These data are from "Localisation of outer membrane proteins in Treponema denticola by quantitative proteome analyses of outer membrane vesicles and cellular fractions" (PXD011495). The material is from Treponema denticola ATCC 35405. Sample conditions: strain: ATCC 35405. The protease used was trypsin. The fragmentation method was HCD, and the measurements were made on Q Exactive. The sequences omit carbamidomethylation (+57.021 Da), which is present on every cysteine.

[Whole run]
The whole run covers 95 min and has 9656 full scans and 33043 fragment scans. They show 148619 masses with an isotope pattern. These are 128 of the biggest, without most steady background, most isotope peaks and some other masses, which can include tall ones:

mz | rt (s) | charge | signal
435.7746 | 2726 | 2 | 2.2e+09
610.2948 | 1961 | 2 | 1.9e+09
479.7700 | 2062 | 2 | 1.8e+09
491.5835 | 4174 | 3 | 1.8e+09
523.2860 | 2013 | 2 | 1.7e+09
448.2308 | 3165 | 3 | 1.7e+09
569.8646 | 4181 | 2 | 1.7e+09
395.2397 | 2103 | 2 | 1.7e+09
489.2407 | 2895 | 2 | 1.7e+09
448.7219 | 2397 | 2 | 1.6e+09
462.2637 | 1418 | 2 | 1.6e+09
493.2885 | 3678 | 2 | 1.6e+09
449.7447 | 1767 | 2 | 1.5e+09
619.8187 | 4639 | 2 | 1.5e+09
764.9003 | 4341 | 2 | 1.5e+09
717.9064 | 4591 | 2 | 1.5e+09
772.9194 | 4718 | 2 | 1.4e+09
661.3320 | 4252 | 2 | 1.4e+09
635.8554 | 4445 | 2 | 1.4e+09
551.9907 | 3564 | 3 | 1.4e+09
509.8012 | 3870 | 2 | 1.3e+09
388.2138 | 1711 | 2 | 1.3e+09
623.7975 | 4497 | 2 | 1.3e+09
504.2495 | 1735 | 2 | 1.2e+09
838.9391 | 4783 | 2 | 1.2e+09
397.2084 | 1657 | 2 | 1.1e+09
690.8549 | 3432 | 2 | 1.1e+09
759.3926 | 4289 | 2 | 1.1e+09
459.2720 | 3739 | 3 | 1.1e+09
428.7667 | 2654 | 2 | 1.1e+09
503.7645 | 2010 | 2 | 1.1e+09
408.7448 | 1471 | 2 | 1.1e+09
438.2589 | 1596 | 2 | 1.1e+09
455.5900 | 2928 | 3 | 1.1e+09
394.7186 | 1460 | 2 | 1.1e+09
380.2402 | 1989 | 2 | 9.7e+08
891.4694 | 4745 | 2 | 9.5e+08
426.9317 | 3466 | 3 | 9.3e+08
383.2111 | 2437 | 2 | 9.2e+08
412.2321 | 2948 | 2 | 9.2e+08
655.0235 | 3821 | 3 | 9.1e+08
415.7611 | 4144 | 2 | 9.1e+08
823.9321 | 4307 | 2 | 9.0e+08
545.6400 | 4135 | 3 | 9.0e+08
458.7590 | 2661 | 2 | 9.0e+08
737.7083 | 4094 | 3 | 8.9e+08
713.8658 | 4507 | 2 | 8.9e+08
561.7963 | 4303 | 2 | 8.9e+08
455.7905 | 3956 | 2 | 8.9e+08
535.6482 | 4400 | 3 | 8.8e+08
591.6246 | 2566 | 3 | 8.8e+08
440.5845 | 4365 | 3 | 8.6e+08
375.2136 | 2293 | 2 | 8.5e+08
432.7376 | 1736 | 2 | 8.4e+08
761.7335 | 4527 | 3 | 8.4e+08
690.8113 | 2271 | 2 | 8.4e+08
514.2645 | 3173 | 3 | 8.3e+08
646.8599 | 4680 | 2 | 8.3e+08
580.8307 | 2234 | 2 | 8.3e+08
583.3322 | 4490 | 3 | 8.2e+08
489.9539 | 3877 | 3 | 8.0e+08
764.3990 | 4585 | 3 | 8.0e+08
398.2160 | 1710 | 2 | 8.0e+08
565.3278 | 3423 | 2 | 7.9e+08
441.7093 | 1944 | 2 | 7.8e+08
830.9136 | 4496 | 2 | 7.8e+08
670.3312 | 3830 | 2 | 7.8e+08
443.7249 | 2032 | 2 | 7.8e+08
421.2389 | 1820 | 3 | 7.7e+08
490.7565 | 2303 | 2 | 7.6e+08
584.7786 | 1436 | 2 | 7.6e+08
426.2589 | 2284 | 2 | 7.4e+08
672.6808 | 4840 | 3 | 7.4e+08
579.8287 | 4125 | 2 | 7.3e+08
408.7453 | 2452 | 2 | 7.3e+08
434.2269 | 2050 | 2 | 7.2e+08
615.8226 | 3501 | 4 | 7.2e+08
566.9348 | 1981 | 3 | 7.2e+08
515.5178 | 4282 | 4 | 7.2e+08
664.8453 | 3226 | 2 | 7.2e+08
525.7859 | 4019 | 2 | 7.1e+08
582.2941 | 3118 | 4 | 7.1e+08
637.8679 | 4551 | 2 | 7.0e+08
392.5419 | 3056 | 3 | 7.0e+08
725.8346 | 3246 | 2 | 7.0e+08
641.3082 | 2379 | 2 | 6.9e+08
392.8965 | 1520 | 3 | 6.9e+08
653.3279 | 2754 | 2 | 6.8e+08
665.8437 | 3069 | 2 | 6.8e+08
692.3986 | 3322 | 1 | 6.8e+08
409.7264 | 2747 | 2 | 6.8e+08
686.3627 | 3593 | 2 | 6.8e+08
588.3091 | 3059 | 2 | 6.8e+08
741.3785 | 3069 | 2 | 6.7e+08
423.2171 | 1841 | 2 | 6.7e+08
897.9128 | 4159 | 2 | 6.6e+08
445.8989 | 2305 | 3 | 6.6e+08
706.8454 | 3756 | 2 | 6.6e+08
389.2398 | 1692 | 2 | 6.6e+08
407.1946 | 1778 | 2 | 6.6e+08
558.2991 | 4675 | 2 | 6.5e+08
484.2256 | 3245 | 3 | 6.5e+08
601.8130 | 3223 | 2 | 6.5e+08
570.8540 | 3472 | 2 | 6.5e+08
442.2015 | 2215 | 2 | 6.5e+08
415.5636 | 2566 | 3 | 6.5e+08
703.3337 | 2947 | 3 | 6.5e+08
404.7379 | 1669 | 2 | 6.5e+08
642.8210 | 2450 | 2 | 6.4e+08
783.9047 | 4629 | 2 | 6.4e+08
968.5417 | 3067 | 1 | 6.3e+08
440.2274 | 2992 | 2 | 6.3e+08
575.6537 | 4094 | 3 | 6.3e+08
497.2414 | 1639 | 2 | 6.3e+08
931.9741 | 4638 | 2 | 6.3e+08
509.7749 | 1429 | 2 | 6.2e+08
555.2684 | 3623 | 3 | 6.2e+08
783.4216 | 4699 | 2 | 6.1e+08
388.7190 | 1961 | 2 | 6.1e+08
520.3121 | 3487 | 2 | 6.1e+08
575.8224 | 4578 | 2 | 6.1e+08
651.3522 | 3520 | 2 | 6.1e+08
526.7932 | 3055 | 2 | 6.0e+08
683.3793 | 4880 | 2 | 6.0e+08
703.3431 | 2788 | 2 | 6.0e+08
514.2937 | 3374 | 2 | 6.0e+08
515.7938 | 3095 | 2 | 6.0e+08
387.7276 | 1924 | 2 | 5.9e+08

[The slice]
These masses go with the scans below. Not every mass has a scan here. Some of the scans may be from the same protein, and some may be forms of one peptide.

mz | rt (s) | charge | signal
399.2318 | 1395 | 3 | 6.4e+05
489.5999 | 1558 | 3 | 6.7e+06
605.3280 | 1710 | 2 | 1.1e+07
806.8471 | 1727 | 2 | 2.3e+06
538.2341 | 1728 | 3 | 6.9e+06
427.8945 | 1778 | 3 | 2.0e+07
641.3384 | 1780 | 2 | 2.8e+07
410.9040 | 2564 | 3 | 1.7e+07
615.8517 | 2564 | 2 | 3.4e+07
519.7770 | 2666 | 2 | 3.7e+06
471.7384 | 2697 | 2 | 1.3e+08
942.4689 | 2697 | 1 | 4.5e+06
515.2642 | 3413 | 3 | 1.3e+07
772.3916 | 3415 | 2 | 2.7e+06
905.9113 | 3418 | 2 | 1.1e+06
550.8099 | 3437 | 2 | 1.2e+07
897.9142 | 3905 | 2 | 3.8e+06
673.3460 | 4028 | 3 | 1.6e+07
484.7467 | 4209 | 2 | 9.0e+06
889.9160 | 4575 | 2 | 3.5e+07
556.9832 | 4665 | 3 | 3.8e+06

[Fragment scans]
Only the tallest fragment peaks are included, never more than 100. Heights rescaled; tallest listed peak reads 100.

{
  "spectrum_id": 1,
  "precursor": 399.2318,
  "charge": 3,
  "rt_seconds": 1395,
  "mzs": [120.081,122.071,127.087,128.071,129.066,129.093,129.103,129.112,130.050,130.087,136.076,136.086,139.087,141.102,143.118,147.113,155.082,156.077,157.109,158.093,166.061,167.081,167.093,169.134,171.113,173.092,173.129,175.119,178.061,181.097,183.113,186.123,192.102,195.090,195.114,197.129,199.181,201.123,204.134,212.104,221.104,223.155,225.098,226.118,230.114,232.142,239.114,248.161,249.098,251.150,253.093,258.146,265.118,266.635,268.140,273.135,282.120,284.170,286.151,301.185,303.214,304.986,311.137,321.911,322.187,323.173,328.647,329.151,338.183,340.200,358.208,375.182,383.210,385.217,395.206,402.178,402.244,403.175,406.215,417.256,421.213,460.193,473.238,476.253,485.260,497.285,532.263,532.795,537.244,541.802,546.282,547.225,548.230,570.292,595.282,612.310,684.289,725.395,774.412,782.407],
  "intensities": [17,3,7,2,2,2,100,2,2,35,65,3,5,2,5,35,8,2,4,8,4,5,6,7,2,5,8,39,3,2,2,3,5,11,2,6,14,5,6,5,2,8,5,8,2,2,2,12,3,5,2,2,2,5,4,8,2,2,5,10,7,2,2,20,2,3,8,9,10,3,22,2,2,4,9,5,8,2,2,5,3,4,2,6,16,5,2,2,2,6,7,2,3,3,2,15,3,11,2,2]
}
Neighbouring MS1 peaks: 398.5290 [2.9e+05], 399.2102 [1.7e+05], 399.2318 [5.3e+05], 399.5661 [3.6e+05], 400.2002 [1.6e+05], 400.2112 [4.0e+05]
Fragment matches: y1-H2O (129.103) | R immonium (129.112) | y1-NH3 (130.087) | y1 (147.113) | y2-H2O (186.123) | a2 (199.181) | y2 (204.134) | int(GPG) (212.104) | y3 (301.185) | y4-H2O (340.200) | y4 (358.208) | int(LDR) (385.217) | y5 (473.238) | y9-H2O++ (476.253) | y9++ (485.260) | int(DRKP) (497.285) | y10-H2O++ (532.795) | y10++ (541.802) | y6 (570.292)
Rank 1: LLDRKPN[+0.9840]GPGK (confident)
Source protein: Small ribosomal subunit protein uS4 (rpsD, Q73LC2)

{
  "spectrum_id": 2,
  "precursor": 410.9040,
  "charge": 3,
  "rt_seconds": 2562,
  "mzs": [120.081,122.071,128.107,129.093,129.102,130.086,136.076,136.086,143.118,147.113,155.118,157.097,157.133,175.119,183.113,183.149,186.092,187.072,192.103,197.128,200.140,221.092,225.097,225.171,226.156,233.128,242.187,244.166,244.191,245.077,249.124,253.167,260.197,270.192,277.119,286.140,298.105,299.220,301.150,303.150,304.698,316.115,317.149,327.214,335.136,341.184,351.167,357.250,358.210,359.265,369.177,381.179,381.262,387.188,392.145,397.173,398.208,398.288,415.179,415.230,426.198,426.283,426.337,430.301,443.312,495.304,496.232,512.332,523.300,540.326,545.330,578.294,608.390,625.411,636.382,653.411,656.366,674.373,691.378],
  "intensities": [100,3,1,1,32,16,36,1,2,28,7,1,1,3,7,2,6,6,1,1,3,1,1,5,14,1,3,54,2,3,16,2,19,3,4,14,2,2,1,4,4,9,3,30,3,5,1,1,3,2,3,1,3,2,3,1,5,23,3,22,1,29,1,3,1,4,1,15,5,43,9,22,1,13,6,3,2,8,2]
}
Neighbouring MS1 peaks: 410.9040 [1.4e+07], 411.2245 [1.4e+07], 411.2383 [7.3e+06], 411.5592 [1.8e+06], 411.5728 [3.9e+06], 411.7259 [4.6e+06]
Fragment matches: y1-H2O (129.102) | y1-NH3 (130.086) | Y immonium (136.076) | y1 (147.113) | int(GV) (157.097) | int(YG) (221.092) | y2-H2O (226.156) | y2 (244.166) | b2-NH3 (253.167) | b2 (270.192) | a3 (299.220) | b3 (327.214) | int(YGN) (335.136) | y3-NH3 (341.184) | y3 (358.210) | y4-NH3 (398.208) | a4 (398.288) | y4 (415.230) | b4 (426.283) | a5 (512.332) | b5-NH3 (523.300) | b5 (540.326) | y5 (578.294) | a6 (625.411) | b6-NH3 (636.382) | b6 (653.411) | y6 (691.378)
Rank 1: RLGVNIYGNPK (confident)
Source protein: Small ribosomal subunit protein uS4 (rpsD, Q73LC2)

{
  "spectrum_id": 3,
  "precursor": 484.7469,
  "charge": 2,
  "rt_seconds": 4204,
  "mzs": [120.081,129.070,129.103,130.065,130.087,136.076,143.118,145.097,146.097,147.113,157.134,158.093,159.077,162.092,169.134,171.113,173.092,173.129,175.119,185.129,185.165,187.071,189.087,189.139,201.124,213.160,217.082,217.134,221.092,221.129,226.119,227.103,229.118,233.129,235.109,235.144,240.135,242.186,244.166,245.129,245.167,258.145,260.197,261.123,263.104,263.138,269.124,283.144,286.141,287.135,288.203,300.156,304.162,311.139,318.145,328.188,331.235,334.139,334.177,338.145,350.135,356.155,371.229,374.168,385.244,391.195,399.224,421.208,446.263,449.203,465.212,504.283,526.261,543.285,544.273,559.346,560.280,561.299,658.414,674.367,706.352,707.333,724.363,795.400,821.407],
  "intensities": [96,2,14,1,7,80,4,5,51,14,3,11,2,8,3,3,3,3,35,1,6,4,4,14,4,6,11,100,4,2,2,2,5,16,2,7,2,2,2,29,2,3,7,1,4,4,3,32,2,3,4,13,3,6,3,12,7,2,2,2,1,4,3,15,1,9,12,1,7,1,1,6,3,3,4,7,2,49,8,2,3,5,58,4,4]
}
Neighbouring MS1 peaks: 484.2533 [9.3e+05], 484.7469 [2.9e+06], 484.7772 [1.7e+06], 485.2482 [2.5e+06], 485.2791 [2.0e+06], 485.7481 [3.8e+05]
Fragment matches: F immonium (120.081) | Y immonium (136.076) | int(GI-CO) (143.118) | a1 (146.097) | y1-NH3 (158.093) | int(GI) (171.113) | int(IS-CO) (173.129) | y1 (175.119) | int(SE-CO) (189.087) | int(IS) (201.124) | int(SE) (217.082) | a2 (217.134) | int(YG) (221.092) | int(AY) (235.109) | int(GIS-H2O) (240.135) | b2 (245.129) | int(GIS) (258.145) | y2-NH3 (287.135) | y2 (304.162) | int(YGI) (334.177) | y3-NH3 (374.168) | y3 (391.195) | int(YGIS) (421.208) | b4 (465.212) | y4 (504.283) | y5-H2O (543.285) | y5-NH3 (544.273) | y5 (561.299) | y6-H2O (706.352) | y6-NH3 (707.333) | y6 (724.363) | y7 (795.400)
Rank 1: [+26.0157]-FAYGISER (probable)
Source protein: Small ribosomal subunit protein uS4 (rpsD, Q73LC2)

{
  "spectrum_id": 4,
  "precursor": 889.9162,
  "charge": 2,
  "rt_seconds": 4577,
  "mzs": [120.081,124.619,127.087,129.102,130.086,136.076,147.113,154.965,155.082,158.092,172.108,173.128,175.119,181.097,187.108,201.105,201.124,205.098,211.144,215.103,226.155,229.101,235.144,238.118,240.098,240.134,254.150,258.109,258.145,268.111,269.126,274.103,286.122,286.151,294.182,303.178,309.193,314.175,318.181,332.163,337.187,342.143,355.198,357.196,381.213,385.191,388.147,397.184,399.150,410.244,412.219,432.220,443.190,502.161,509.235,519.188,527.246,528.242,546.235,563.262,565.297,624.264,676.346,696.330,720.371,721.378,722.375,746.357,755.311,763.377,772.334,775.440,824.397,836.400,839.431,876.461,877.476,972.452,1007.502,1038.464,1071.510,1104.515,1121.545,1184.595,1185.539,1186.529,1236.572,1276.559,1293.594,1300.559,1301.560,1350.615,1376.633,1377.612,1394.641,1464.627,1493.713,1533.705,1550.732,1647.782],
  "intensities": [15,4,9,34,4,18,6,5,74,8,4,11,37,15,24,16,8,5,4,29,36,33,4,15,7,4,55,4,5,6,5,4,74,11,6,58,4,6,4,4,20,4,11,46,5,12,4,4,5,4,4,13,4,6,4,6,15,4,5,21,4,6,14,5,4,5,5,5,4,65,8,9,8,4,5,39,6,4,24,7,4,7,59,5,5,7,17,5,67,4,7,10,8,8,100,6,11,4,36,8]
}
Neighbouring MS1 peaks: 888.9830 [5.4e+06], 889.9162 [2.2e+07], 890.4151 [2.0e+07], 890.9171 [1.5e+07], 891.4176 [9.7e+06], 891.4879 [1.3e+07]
Fragment matches: int(PG-CO) (127.087) | int(PG) (155.082) | y1-NH3 (158.092) | int(VT-CO) (173.128) | y1 (175.119) | a2 (201.105) | int(VT) (201.124) | b2 (229.101) | int(EQ-H2O) (240.098) | int(GVT-H2O) (240.134) | int(PGV) (254.150) | int(EQ) (258.109) | int(GVT) (258.145) | b3-H2O (268.111) | int(TGD) (274.103) | b3 (286.122) | y2-NH3 (286.151) | y2 (303.178) | int(MIS) (332.163) | int(PGVT) (355.198) | a4 (357.196) | b4 (385.191) | int(TGDN) (388.147) | int(PGVTG) (412.219) | y3 (432.220) | int(PGVTGD) (527.246) | y4-NH3 (546.235) | y4 (563.262) | y5 (676.346) | y6-NH3 (746.357) | b8-NH3 (755.311) | y6 (763.377) | b8 (772.334) | y15++ (824.397) | y7 (876.461) | y8 (1007.502) | y9-NH3 (1104.515) | y9 (1121.545) | y10 (1236.572) | y11-NH3 (1276.559) | y11 (1293.594) | y12-H2O (1376.633) | y12-NH3 (1377.612) | y12 (1394.641) | y13 (1493.713) | y14-NH3 (1533.705) | y14 (1550.732) | y15 (1647.782)
Rank 1: MPGVTGDNMISLMEQR (confident)
Source protein: Small ribosomal subunit protein uS4 (rpsD, Q73LC2)

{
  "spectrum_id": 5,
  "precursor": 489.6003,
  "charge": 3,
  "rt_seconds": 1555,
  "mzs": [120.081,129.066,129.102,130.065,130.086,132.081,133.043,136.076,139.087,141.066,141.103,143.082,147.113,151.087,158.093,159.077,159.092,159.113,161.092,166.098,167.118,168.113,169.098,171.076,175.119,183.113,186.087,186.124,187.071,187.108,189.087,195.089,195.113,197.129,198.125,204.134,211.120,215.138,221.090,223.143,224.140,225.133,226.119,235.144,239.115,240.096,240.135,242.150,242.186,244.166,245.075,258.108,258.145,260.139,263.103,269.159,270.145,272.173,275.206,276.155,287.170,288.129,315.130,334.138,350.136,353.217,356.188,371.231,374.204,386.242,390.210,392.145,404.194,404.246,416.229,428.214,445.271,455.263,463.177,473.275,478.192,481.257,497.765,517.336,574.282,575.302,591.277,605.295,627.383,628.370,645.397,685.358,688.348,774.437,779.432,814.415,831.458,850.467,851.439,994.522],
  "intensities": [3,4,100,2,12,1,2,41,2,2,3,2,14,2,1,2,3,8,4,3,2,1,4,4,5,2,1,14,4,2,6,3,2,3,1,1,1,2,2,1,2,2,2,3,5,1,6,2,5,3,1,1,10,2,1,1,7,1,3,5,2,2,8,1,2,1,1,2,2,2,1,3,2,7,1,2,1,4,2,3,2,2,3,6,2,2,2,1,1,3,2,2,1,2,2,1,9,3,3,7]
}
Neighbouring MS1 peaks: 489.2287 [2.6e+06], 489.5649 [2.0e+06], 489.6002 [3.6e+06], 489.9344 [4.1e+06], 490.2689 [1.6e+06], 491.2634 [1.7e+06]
Fragment matches: y1-H2O (129.102) | y1-NH3 (130.086) | Y immonium (136.076) | y1 (147.113) | b2-H2O (168.113) | b2-NH3 (169.098) | b2 (186.124) | y2-H2O (258.145) | b3-H2O (269.159) | b3-NH3 (270.145) | y2 (276.155) | b3 (287.170) | int(GEQ) (315.130) | int(YGE) (350.136) | int(LKE-H2O) (353.217) | int(LKE) (371.231) | b4 (374.204) | y3-H2O (386.242) | y3 (404.246) | y7++ (416.229) | int(GEQL) (428.214) | b5-H2O (455.263) | b5 (473.275) | int(YGEQ) (478.192) | y8++ (497.765) | y4 (517.336) | y5-H2O (627.383) | y5-NH3 (628.370) | y5 (645.397) | y6 (774.437) | y7 (831.458) | y8 (994.522)
Rank 1: GKTSVYGEQLKEK (confident)
Source protein: Small ribosomal subunit protein uS4 (rpsD, Q73LC2)

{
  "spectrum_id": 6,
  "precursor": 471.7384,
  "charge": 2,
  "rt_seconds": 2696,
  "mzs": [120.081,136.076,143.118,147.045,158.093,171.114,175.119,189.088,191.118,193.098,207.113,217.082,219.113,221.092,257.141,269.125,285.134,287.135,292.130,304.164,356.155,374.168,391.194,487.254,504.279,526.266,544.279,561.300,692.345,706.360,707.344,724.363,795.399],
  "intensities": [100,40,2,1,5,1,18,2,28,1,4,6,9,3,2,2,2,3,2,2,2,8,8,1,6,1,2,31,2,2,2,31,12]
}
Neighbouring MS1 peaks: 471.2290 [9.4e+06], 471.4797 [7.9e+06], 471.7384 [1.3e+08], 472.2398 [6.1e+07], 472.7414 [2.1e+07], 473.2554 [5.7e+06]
Relative to scan 3, this peptide measures about 26.02 Da lighter. Recurring here: scan 3's y1, y2, y3, y4, y5, y6 and y7. Shifted by that mass: scan 3's b2 to 219.113.
Fragment matches: F immonium (120.081) | Y immonium (136.076) | int(GI-CO) (143.118) | y1-NH3 (158.093) | int(GI) (171.114) | y1 (175.119) | int(SE-CO) (189.088) | a2 (191.118) | int(YG-CO) (193.098) | int(SE) (217.082) | b2 (219.113) | int(YG) (221.092) | y2-NH3 (287.135) | int(AYG) (292.130) | y2 (304.164) | y3-NH3 (374.168) | y3 (391.194) | y4-NH3 (487.254) | y4 (504.279) | y5 (561.300) | y6-NH3 (707.344) | y6 (724.363) | y7 (795.399)
Rank 1: FAYGISER (confident)
Source protein: Small ribosomal subunit protein uS4 (rpsD, Q73LC2)

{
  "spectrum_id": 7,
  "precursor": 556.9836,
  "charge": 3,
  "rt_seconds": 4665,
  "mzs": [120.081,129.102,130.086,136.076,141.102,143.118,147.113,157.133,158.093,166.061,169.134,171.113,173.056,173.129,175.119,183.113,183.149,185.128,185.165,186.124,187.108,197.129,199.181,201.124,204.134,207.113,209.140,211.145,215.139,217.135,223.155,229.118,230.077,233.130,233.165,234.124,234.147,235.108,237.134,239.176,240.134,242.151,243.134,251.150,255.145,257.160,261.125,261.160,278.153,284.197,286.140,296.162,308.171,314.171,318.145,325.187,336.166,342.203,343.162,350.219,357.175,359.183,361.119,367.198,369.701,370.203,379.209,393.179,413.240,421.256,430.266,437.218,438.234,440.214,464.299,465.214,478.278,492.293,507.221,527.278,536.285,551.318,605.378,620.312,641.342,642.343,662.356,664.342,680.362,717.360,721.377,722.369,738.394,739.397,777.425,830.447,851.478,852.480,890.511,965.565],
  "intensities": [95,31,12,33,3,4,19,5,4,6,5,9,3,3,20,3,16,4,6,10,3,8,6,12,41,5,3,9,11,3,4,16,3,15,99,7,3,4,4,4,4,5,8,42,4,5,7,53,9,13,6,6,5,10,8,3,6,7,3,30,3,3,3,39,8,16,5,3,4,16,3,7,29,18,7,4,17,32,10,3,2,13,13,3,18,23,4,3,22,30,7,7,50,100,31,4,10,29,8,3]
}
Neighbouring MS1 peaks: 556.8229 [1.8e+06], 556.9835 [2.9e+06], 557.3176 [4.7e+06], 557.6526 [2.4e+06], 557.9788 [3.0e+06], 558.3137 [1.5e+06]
Fragment matches: y1-H2O (129.102) | y1-NH3 (130.086) | Y immonium (136.076) | y1 (147.113) | y2-H2O (186.124) | y2-NH3 (187.108) | y2 (204.134) | a2 (223.155) | int(VAA) (242.151) | b2 (251.150) | int(LGD) (286.140) | int(EIA-H2O) (296.162) | int(HVA) (308.171) | int(EIA) (314.171) | int(LVE) (342.203) | b3 (350.219) | int(ALGD) (357.175) | y3 (367.198) | int(HVAA) (379.209) | int(VEIA) (413.240) | b4 (421.256) | y4 (438.234) | a5 (464.299) | b5 (492.293) | y5 (551.318) | b6 (605.378) | y6-H2O (662.356) | y6 (680.362) | b8 (777.425) | b9 (890.511)
Rank 1: LHVAALGDLVEIAYGK (confident)
Source protein: Uncharacterized protein (TDE_0355, Q73QT8)

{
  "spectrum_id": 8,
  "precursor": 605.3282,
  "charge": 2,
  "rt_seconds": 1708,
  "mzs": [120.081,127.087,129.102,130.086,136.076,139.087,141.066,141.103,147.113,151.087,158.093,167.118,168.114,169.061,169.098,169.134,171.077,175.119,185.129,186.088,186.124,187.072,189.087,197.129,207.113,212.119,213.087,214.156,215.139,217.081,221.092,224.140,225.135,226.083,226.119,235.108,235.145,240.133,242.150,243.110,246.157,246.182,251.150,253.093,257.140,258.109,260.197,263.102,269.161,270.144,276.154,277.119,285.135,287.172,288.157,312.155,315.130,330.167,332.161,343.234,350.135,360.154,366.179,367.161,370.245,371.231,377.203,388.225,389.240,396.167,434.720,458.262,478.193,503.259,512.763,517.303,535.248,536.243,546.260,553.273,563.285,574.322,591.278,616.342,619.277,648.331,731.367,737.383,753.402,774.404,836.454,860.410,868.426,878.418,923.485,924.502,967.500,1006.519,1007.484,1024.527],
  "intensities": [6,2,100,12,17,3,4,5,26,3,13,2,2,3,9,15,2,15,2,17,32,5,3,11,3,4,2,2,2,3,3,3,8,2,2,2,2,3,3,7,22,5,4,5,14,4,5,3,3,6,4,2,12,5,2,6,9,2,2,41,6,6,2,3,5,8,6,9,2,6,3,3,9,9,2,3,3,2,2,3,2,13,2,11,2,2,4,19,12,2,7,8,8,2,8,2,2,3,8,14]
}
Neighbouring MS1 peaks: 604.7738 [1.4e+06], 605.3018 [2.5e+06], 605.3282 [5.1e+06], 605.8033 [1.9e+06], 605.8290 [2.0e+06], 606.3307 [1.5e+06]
Relative to scan 5, this peptide measures about 257.14 Da lighter. Recurring here: that scan's b2, b3 and y1. Shifted by that mass: that scan's y4 to 260.197 (y2 here), y6 to 517.303 (y4 here), y7 to 574.322 (y5 here), y8 to 737.383 (y6 here).
Fragment matches: y1-H2O (129.102) | y1-NH3 (130.086) | Y immonium (136.076) | y1 (147.113) | b2-H2O (168.114) | b2-NH3 (169.098) | b2 (186.124) | y2 (260.197) | b3-H2O (269.161) | b3-NH3 (270.144) | b3 (287.172) | int(TSV) (288.157) | int(GEQ) (315.130) | int(YGE) (350.135) | y3-H2O (370.245) | y3-NH3 (371.231) | int(YGEQ) (478.193) | y9++ (512.763) | y4 (517.303) | y5 (574.322) | y6 (737.383) | y7 (836.454) | y8 (923.485) | y9-H2O (1006.519) | y9 (1024.527)
Rank 1: GKTSVYGEQLK (confident)
Source protein: Small ribosomal subunit protein uS4 (rpsD, Q73LC2)

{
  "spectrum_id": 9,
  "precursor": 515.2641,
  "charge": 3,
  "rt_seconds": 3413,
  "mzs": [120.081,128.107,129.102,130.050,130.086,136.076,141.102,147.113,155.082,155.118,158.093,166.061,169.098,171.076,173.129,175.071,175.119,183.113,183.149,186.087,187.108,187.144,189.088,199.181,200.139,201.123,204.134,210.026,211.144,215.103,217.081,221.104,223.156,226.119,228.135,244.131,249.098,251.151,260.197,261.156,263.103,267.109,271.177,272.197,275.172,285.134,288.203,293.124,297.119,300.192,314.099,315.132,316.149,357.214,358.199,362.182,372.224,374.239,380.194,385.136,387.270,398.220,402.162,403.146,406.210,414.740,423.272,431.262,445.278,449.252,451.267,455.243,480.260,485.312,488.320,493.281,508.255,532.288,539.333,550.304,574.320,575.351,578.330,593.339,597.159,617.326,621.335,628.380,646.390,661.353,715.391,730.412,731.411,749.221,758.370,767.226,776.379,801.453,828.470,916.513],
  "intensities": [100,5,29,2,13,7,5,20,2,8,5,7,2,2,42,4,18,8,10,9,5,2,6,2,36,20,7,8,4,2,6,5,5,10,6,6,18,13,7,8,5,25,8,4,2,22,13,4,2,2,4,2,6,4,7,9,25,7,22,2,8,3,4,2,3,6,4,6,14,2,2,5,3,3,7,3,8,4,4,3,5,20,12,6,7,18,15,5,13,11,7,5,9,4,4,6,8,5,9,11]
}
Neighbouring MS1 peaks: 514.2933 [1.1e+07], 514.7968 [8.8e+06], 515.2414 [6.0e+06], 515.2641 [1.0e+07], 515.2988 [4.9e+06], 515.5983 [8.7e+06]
Fragment matches: F immonium (120.081) | y1-H2O (129.102) | y1-NH3 (130.086) | y1 (147.113) | b2-H2O (249.098) | y2 (260.197) | b2 (267.109) | int(EAN-H2O) (297.119) | int(EAN) (315.132) | y3-NH3 (357.214) | b3-H2O (362.182) | y3 (374.239) | b3 (380.194) | int(SEAN) (402.162) | int(DSEA) (403.146) | y4 (445.278) | b4 (493.281) | b5-H2O (532.288) | b5 (550.304) | y5 (574.320) | a6 (593.339) | b6 (621.335) | y6 (661.353) | y7-H2O (758.370) | y7 (776.379)
Rank 1: EHLIGAFDSEANIK (confident)
Source protein: Uncharacterized protein (TDE_0355, Q73QT8)

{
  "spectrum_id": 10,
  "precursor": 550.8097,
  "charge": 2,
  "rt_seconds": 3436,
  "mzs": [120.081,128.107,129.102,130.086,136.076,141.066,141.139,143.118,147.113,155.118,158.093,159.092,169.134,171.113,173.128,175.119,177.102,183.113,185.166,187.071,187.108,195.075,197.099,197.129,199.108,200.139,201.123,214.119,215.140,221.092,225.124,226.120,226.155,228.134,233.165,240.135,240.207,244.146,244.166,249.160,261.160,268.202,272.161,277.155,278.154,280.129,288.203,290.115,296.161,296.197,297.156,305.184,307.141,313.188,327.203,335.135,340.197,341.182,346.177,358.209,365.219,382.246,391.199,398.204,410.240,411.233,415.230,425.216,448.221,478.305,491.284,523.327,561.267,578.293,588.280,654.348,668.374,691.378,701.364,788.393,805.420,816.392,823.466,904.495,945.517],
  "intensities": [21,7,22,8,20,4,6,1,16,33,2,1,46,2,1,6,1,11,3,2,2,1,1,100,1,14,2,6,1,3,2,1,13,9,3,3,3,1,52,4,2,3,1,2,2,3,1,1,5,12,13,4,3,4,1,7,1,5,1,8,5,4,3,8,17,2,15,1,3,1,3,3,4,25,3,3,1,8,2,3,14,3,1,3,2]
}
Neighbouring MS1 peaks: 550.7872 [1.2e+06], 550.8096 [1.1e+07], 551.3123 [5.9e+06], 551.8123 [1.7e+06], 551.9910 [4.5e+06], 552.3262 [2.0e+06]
Relative to scan 2, the neutral mass is about 130.09 Da lighter. Shared peaks include scan 2's y1, y2, y3, y4, y5 and y6. Shifted by that mass: that scan's b3 to 197.129 (b2 here), b4 to 296.197 (b3 here), b5 to 410.240 (b4 here), b6 to 523.327 (b5 here).
Fragment matches: y1-H2O (129.102) | y1-NH3 (130.086) | Y immonium (136.076) | y1 (147.113) | a2 (169.134) | b2 (197.129) | int(NI-CO) (200.139) | int(VN) (214.119) | int(YG) (221.092) | y2-H2O (226.155) | int(NI) (228.134) | y2 (244.166) | int(IY-CO) (249.160) | a3 (268.202) | int(IY) (277.155) | b3 (296.197) | int(VNI) (327.203) | int(YGN) (335.135) | y3-H2O (340.197) | y3-NH3 (341.182) | y3 (358.209) | a4 (382.246) | int(NIY) (391.199) | y4-NH3 (398.204) | b4 (410.240) | y4 (415.230) | int(NIYG) (448.221) | b5 (523.327) | y5-NH3 (561.267) | y5 (578.293) | b6-H2O (668.374) | y6 (691.378) | y7-NH3 (788.393) | y7 (805.420) | y8 (904.495)
Rank 1: [+26.0157]-LGVNIYGNPK (probable)
Source protein: Small ribosomal subunit protein uS4 (rpsD, Q73LC2)

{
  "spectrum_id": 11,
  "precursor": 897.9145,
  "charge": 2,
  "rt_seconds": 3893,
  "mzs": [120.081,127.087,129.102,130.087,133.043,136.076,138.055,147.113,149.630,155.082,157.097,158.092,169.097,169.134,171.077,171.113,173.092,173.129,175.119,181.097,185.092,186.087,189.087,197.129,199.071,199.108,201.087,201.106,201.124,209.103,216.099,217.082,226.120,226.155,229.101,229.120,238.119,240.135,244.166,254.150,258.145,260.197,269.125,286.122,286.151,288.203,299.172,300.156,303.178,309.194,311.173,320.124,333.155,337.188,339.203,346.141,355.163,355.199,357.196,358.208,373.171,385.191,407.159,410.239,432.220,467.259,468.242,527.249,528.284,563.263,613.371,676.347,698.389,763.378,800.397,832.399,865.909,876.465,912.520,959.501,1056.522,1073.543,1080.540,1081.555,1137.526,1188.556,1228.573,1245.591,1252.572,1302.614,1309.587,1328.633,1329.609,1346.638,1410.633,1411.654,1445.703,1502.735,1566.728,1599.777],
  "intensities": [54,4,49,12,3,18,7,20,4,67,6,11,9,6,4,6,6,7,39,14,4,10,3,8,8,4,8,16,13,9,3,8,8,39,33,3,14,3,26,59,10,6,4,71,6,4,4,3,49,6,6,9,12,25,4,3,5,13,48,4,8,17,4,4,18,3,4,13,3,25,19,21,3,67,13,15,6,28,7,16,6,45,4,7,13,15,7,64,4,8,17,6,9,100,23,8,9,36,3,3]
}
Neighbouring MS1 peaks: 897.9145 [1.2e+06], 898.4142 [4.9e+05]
Compared with scan 4, this peptide measures about 16.00 Da heavier. Recurring here: that scan's b4, y1, y2, y3, y4, y5, y6 and y7. Moved by the same mass, divided by the ion's charge: that scan's y10 to 1252.572, y11 to 1309.587, y12 to 1410.633, y14 to 1566.728, y15++ to 832.399.
Fragment matches: y1-NH3 (158.092) | y1 (175.119) | a2 (201.106) | b2 (229.101) | int(GVT-H2O) (240.135) | int(PGV) (254.150) | int(GVT) (258.145) | b3 (286.122) | y2-NH3 (286.151) | y2 (303.178) | int(PGVT) (355.199) | a4 (357.196) | int(VTGD) (373.171) | b4 (385.191) | y3 (432.220) | int(PGVTGD) (527.249) | y4 (563.263) | y5 (676.347) | y6 (763.378) | y15-CH4SO++ (800.397) | y15++ (832.399) | precursor-CH4SO++ (865.909) | y7 (876.465) | y8-CH4SO (959.501) | y9-CH4SO (1073.543) | y11-CH4SO (1245.591) | y10 (1252.572) | y11 (1309.587) | y12-CH4SO (1346.638) | y12 (1410.633) | y13-CH4SO (1445.703) | y14-CH4SO (1502.735) | y14 (1566.728) | y15-CH4SO (1599.777)
Rank 1: MPGVTGDNM[+15.9949]ISLMEQR (confident)
Source protein: Small ribosomal subunit protein uS4 (rpsD, Q73LC2)

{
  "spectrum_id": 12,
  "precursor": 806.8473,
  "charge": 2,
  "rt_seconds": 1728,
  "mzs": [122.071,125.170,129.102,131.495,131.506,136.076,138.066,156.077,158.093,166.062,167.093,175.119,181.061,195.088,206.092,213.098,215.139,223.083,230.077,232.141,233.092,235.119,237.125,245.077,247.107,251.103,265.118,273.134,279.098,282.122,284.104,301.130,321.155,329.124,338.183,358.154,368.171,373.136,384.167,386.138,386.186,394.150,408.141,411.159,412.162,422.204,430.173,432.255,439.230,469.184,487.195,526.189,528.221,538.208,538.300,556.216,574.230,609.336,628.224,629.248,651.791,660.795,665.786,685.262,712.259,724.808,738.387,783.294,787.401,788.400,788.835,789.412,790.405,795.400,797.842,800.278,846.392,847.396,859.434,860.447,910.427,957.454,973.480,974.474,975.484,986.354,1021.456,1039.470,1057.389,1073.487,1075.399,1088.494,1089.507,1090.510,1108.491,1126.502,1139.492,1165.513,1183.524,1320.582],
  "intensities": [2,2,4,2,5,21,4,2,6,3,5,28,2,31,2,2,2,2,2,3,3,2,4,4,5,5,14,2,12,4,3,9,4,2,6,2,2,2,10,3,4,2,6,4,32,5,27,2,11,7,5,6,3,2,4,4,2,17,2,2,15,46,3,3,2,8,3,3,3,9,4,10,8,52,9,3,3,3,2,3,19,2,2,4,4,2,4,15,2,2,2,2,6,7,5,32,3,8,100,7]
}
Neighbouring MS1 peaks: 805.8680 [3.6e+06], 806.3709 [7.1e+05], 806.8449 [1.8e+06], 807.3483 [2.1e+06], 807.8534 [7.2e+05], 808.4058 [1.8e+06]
Fragment matches: Y immonium (136.076) | y1-NH3 (158.093) | int(HG-CO) (167.093) | y1 (175.119) | int(HG) (195.088) | int(ED) (245.077) | a2 (265.118) | int(YH-CO) (273.134) | int(HGS) (282.122) | int(YH) (301.130) | y2-NH3 (321.155) | y2 (338.183) | int(YHG) (358.154) | int(DGEA) (373.136) | b3-H2O (412.162) | y3-NH3 (422.204) | b3 (430.173) | y3 (439.230) | b4-H2O (469.184) | b4 (487.195) | y4 (538.300) | b5-H2O (556.216) | b5 (574.230) | y5 (609.336) | y12-H2O++ (651.791) | y12++ (660.795) | b6-H2O (685.262) | y7 (795.400) | precursor-H2O++ (797.842) | b7-H2O (800.278) | y8 (910.427) | b9-H2O (986.354) | y9-H2O (1021.456) | y9 (1039.470) | b10-H2O (1057.389) | b10 (1075.399) | y10-H2O (1108.491) | y10 (1126.502) | y11-H2O (1165.513) | y11 (1183.524) | y12 (1320.582)
Rank 1: EYHGSEDGEAVTYR (confident)
Source protein: Uncharacterized protein (TDE_0355, Q73QT8)

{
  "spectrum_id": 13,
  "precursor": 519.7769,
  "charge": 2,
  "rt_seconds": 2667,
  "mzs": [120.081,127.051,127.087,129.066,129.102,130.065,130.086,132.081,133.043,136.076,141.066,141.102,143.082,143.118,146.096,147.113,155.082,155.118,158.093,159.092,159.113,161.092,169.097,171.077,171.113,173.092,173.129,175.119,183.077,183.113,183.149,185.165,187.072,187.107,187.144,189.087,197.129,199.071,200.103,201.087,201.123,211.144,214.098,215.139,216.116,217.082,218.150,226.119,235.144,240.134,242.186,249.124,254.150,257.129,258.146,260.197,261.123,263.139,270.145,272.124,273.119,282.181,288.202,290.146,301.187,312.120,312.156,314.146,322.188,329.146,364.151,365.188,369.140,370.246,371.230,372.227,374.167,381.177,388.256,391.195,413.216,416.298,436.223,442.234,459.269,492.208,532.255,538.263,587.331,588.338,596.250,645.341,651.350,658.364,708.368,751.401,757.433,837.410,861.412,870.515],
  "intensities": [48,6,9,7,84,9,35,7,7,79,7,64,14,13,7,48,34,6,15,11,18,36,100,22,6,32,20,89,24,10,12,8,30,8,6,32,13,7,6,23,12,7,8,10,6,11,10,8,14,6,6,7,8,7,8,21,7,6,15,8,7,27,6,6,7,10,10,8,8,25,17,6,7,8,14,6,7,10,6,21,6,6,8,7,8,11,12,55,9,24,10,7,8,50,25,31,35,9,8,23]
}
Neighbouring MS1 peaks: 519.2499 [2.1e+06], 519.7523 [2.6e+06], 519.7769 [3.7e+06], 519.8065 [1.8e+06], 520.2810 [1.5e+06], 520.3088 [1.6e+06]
Fragment matches: y1-H2O (129.102) | y1-NH3 (130.086) | Y immonium (136.076) | y1 (147.113) | a2 (161.092) | b2-H2O (171.077) | b2 (189.087) | y2-H2O (242.186) | y2 (260.197) | b3-H2O (270.145) | int(GE[+14.0157]Q) (329.146) | int(YGE[+14.0157]) (364.151) | y3-H2O (370.246) | y3-NH3 (371.230) | y3 (388.256) | int(GE[+14.0157]QL) (442.234) | int(YGE[+14.0157]Q) (492.208) | y5 (588.338) | y6 (751.401)
Rank 1: TSVYGE[+14.0157]QLK (probable)
Source protein: Small ribosomal subunit protein uS4 (rpsD, Q73LC2)

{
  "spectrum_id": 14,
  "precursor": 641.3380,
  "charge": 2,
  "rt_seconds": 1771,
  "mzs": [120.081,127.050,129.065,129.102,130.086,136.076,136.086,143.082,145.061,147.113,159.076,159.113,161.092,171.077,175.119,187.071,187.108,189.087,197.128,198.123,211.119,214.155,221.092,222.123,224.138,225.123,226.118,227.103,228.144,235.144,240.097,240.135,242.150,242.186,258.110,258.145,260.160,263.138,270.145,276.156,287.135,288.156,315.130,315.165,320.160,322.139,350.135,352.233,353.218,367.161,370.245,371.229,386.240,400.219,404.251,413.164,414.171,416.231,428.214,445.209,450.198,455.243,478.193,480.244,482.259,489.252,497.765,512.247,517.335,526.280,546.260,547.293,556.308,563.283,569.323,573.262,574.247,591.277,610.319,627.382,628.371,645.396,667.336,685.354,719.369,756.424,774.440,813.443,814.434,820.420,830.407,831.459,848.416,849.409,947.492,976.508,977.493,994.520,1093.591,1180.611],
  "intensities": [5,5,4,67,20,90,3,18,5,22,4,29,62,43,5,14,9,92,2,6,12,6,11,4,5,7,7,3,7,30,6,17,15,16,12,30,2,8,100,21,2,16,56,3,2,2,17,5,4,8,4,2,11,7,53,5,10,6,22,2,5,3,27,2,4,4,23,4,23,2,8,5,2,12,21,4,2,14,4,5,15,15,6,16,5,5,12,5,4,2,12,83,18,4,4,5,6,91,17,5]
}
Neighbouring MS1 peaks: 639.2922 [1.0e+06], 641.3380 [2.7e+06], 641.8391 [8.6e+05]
Compared with scan 5, this peptide measures about 185.12 Da lighter. The peaks in common include that scan's y3, y4, y5, y6, y7, y7++, y8 and y8++. Moved by the same mass: scan 5's b4 to 189.087 (b2 here), b5 to 288.156 (b3 here).
Fragment matches: y1-H2O (129.102) | y1-NH3 (130.086) | Y immonium (136.076) | y1 (147.113) | int(GE-CO) (159.076) | int(SV-CO) (159.113) | a2 (161.092) | b2-H2O (171.077) | int(GE) (187.071) | int(SV) (187.108) | b2 (189.087) | int(QL-CO) (214.155) | int(YG) (221.092) | int(VY-CO) (235.144) | int(EQ-H2O) (240.097) | int(QL) (242.150) | int(LK) (242.186) | int(EQ) (258.110) | y2-H2O (258.145) | a3 (260.160) | int(VY) (263.138) | b3-H2O (270.145) | y2 (276.156) | b3 (288.156) | int(GEQ) (315.130) | int(VYG) (320.160) | int(YGE) (350.135) | int(LKE-H2O) (353.218) | int(QLK) (370.245) | int(LKE) (371.229) | y3-H2O (386.240) | y3 (404.251) | y7++ (416.231) | int(GEQL) (428.214) | int(YGEQ) (478.193) | y8-NH3++ (489.252) | y8++ (497.765) | y4 (517.335) | y9++ (547.293) | y5-H2O (627.382) | y5-NH3 (628.371) | y5 (645.396) | y6-H2O (756.424) | y6 (774.440) | y7-H2O (813.443) | y7-NH3 (814.434) | y7 (831.459) | y8-H2O (976.508) | y8-NH3 (977.493) | y8 (994.520) | y9 (1093.591) | y10 (1180.611)
Rank 1: TSVYGEQLKEK (confident)
Source protein: Small ribosomal subunit protein uS4 (rpsD, Q73LC2)

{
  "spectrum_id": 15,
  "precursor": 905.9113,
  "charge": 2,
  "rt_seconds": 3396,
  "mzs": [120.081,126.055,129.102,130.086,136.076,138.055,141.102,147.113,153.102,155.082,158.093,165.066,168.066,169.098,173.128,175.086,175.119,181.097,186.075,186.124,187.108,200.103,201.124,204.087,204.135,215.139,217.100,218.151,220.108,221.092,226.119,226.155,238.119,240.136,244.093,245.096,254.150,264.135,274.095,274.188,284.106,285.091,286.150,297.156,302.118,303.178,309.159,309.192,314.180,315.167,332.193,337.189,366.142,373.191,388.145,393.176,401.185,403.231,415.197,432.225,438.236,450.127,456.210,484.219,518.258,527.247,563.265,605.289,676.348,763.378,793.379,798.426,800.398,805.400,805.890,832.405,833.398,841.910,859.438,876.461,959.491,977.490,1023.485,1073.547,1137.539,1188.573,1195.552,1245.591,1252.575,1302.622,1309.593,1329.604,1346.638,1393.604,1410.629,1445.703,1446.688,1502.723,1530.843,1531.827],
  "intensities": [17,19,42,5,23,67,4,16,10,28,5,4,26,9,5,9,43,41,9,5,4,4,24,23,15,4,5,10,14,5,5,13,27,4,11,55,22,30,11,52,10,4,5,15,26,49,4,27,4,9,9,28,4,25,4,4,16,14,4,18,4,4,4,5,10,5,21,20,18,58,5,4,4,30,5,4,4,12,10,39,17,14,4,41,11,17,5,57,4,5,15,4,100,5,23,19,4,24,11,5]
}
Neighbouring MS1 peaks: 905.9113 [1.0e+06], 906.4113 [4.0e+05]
Against scan 11, this peptide measures about 15.99 Da heavier. Recurring here: that scan's y4, y5, y6, y7, y10, y11, y12 and y15++. Moved by the same mass: that scan's b2 to 245.096, b3 to 302.118, b4 to 401.185.
Fragment matches: y1-NH3 (158.093) | y1 (175.119) | b2-CH4SO (181.097) | a2 (217.100) | b3-CH4SO (238.119) | b2 (245.096) | int(PGV) (254.150) | b3-H2O (284.106) | y2-NH3 (286.150) | b3 (302.118) | y2 (303.178) | int(GVTG) (315.167) | b4-CH4SO (337.189) | a4 (373.191) | int(TGDN) (388.145) | b4 (401.185) | y3-NH3 (415.197) | y3 (432.225) | b5-CH4SO (438.236) | b5-H2O (484.219) | int(PGVTGD) (527.247) | y4 (563.265) | y5 (676.348) | y6 (763.378) | y15-CH4SO++ (800.398) | y15++ (832.405) | y7-NH3 (859.438) | y7 (876.461) | y8 (1023.485) | y9-CH4SO (1073.547) | y9 (1137.539) | y10-CH4SO (1188.573) | y11-CH4SO (1245.591) | y10 (1252.575) | y11 (1309.593) | y12-CH4SO (1346.638) | y12-NH3 (1393.604) | y12 (1410.629) | y13-CH4SO (1445.703) | y14-CH4SO (1502.723)
Rank 1: M[+15.9949]PGVTGDNM[+15.9949]ISLMEQR (confident)
Source protein: Small ribosomal subunit protein uS4 (rpsD, Q73LC2)

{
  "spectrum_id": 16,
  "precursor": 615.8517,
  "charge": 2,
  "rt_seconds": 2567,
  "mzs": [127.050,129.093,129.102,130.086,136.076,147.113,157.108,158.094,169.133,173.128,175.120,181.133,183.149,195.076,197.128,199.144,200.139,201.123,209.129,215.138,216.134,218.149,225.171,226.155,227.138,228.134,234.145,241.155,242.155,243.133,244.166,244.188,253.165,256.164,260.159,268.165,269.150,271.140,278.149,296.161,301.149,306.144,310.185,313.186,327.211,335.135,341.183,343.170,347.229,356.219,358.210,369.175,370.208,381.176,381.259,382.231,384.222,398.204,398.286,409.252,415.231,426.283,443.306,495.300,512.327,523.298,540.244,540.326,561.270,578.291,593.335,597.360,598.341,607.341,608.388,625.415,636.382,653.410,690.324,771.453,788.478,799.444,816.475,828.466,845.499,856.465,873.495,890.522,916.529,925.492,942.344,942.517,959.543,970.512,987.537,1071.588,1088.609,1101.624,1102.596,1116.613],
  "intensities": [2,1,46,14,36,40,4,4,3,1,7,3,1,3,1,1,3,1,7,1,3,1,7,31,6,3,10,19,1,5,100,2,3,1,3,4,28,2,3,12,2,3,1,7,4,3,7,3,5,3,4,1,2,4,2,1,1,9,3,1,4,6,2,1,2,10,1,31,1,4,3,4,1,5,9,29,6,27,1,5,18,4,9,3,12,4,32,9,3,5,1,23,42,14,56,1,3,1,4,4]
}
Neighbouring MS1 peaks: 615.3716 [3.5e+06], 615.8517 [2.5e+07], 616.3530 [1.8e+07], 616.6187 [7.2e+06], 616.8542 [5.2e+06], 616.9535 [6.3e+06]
The same neutral mass as scan 2, at another charge and at about the same time. Recurring here: that scan's b4, b5, b6, y1, y2, y3, y4 and y5.
Fragment matches: y1-H2O (129.102) | y1-NH3 (130.086) | Y immonium (136.076) | y1 (147.113) | int(NI-CO) (200.139) | y2-H2O (226.155) | y2-NH3 (227.138) | int(NI) (228.134) | y2 (244.166) | b2-NH3 (253.165) | int(GVN) (271.140) | b3-NH3 (310.185) | b3 (327.211) | int(YGN) (335.135) | y3-NH3 (341.183) | y3 (358.210) | int(LGVN) (384.222) | y4-NH3 (398.204) | a4 (398.286) | b4-NH3 (409.252) | y4 (415.231) | b4 (426.283) | a5 (512.327) | b5-NH3 (523.298) | b5 (540.326) | y5-NH3 (561.270) | y5 (578.291) | precursor-NH3++ (607.341) | a6 (625.415) | b6-NH3 (636.382) | b6 (653.410) | a7 (788.478) | b7-NH3 (799.444) | b7 (816.475) | a8 (845.499) | b8-NH3 (856.465) | b8 (873.495) | a9 (959.543) | b9-NH3 (970.512) | b9 (987.537)
Rank 1: RLGVNIYGNPK (confident)
Source protein: Small ribosomal subunit protein uS4 (rpsD, Q73LC2)

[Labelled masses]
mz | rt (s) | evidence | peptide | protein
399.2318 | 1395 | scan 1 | LLDRKPN[+0.9840]GPGK | rpsD
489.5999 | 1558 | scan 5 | GKTSVYGEQLKEK | rpsD
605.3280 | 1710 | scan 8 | GKTSVYGEQLK | rpsD
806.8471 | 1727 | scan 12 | EYHGSEDGEAVTYR | Uncharacterized protein (Q73QT8)
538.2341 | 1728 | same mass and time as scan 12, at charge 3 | EYHGSEDGEAVTYR | Uncharacterized protein (Q73QT8)
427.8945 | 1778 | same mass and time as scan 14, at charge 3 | TSVYGEQLKEK | rpsD
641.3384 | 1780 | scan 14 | TSVYGEQLKEK | rpsD
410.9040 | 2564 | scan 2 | RLGVNIYGNPK | rpsD
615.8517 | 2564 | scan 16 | RLGVNIYGNPK | rpsD
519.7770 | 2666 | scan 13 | TSVYGE[+14.0157]QLK | rpsD
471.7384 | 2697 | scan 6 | FAYGISER | rpsD
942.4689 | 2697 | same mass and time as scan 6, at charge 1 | FAYGISER | rpsD
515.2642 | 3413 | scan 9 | EHLIGAFDSEANIK | Uncharacterized protein (Q73QT8)
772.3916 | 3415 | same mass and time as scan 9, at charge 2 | EHLIGAFDSEANIK | Uncharacterized protein (Q73QT8)
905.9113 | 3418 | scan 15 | M[+15.9949]PGVTGDNM[+15.9949]ISLMEQR | rpsD
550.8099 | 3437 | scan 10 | [+26.0157]-LGVNIYGNPK | rpsD
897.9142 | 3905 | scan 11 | MPGVTGDNM[+15.9949]ISLMEQR | rpsD
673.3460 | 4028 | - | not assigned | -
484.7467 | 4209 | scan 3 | [+26.0157]-FAYGISER | rpsD
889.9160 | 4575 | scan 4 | MPGVTGDNMISLMEQR | rpsD
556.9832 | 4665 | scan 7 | LHVAALGDLVEIAYGK | Uncharacterized protein (Q73QT8)

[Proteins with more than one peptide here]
- Scans 1, 2, 3, 4, 5, 6, 8, 10, 11, 13, 14, 15 and 16: 9 peptides of Small ribosomal subunit protein uS4 (rpsD, Q73LC2). These scans cover residues 13-23, 27-37, 45-57, 62-69 and 81-96 of its 206 residues.
- Scans 7, 9 and 12: 3 peptides of Uncharacterized protein (TDE_0355, Q73QT8). These scans cover residues 12-25, 48-63 and 140-153 of its 190 residues.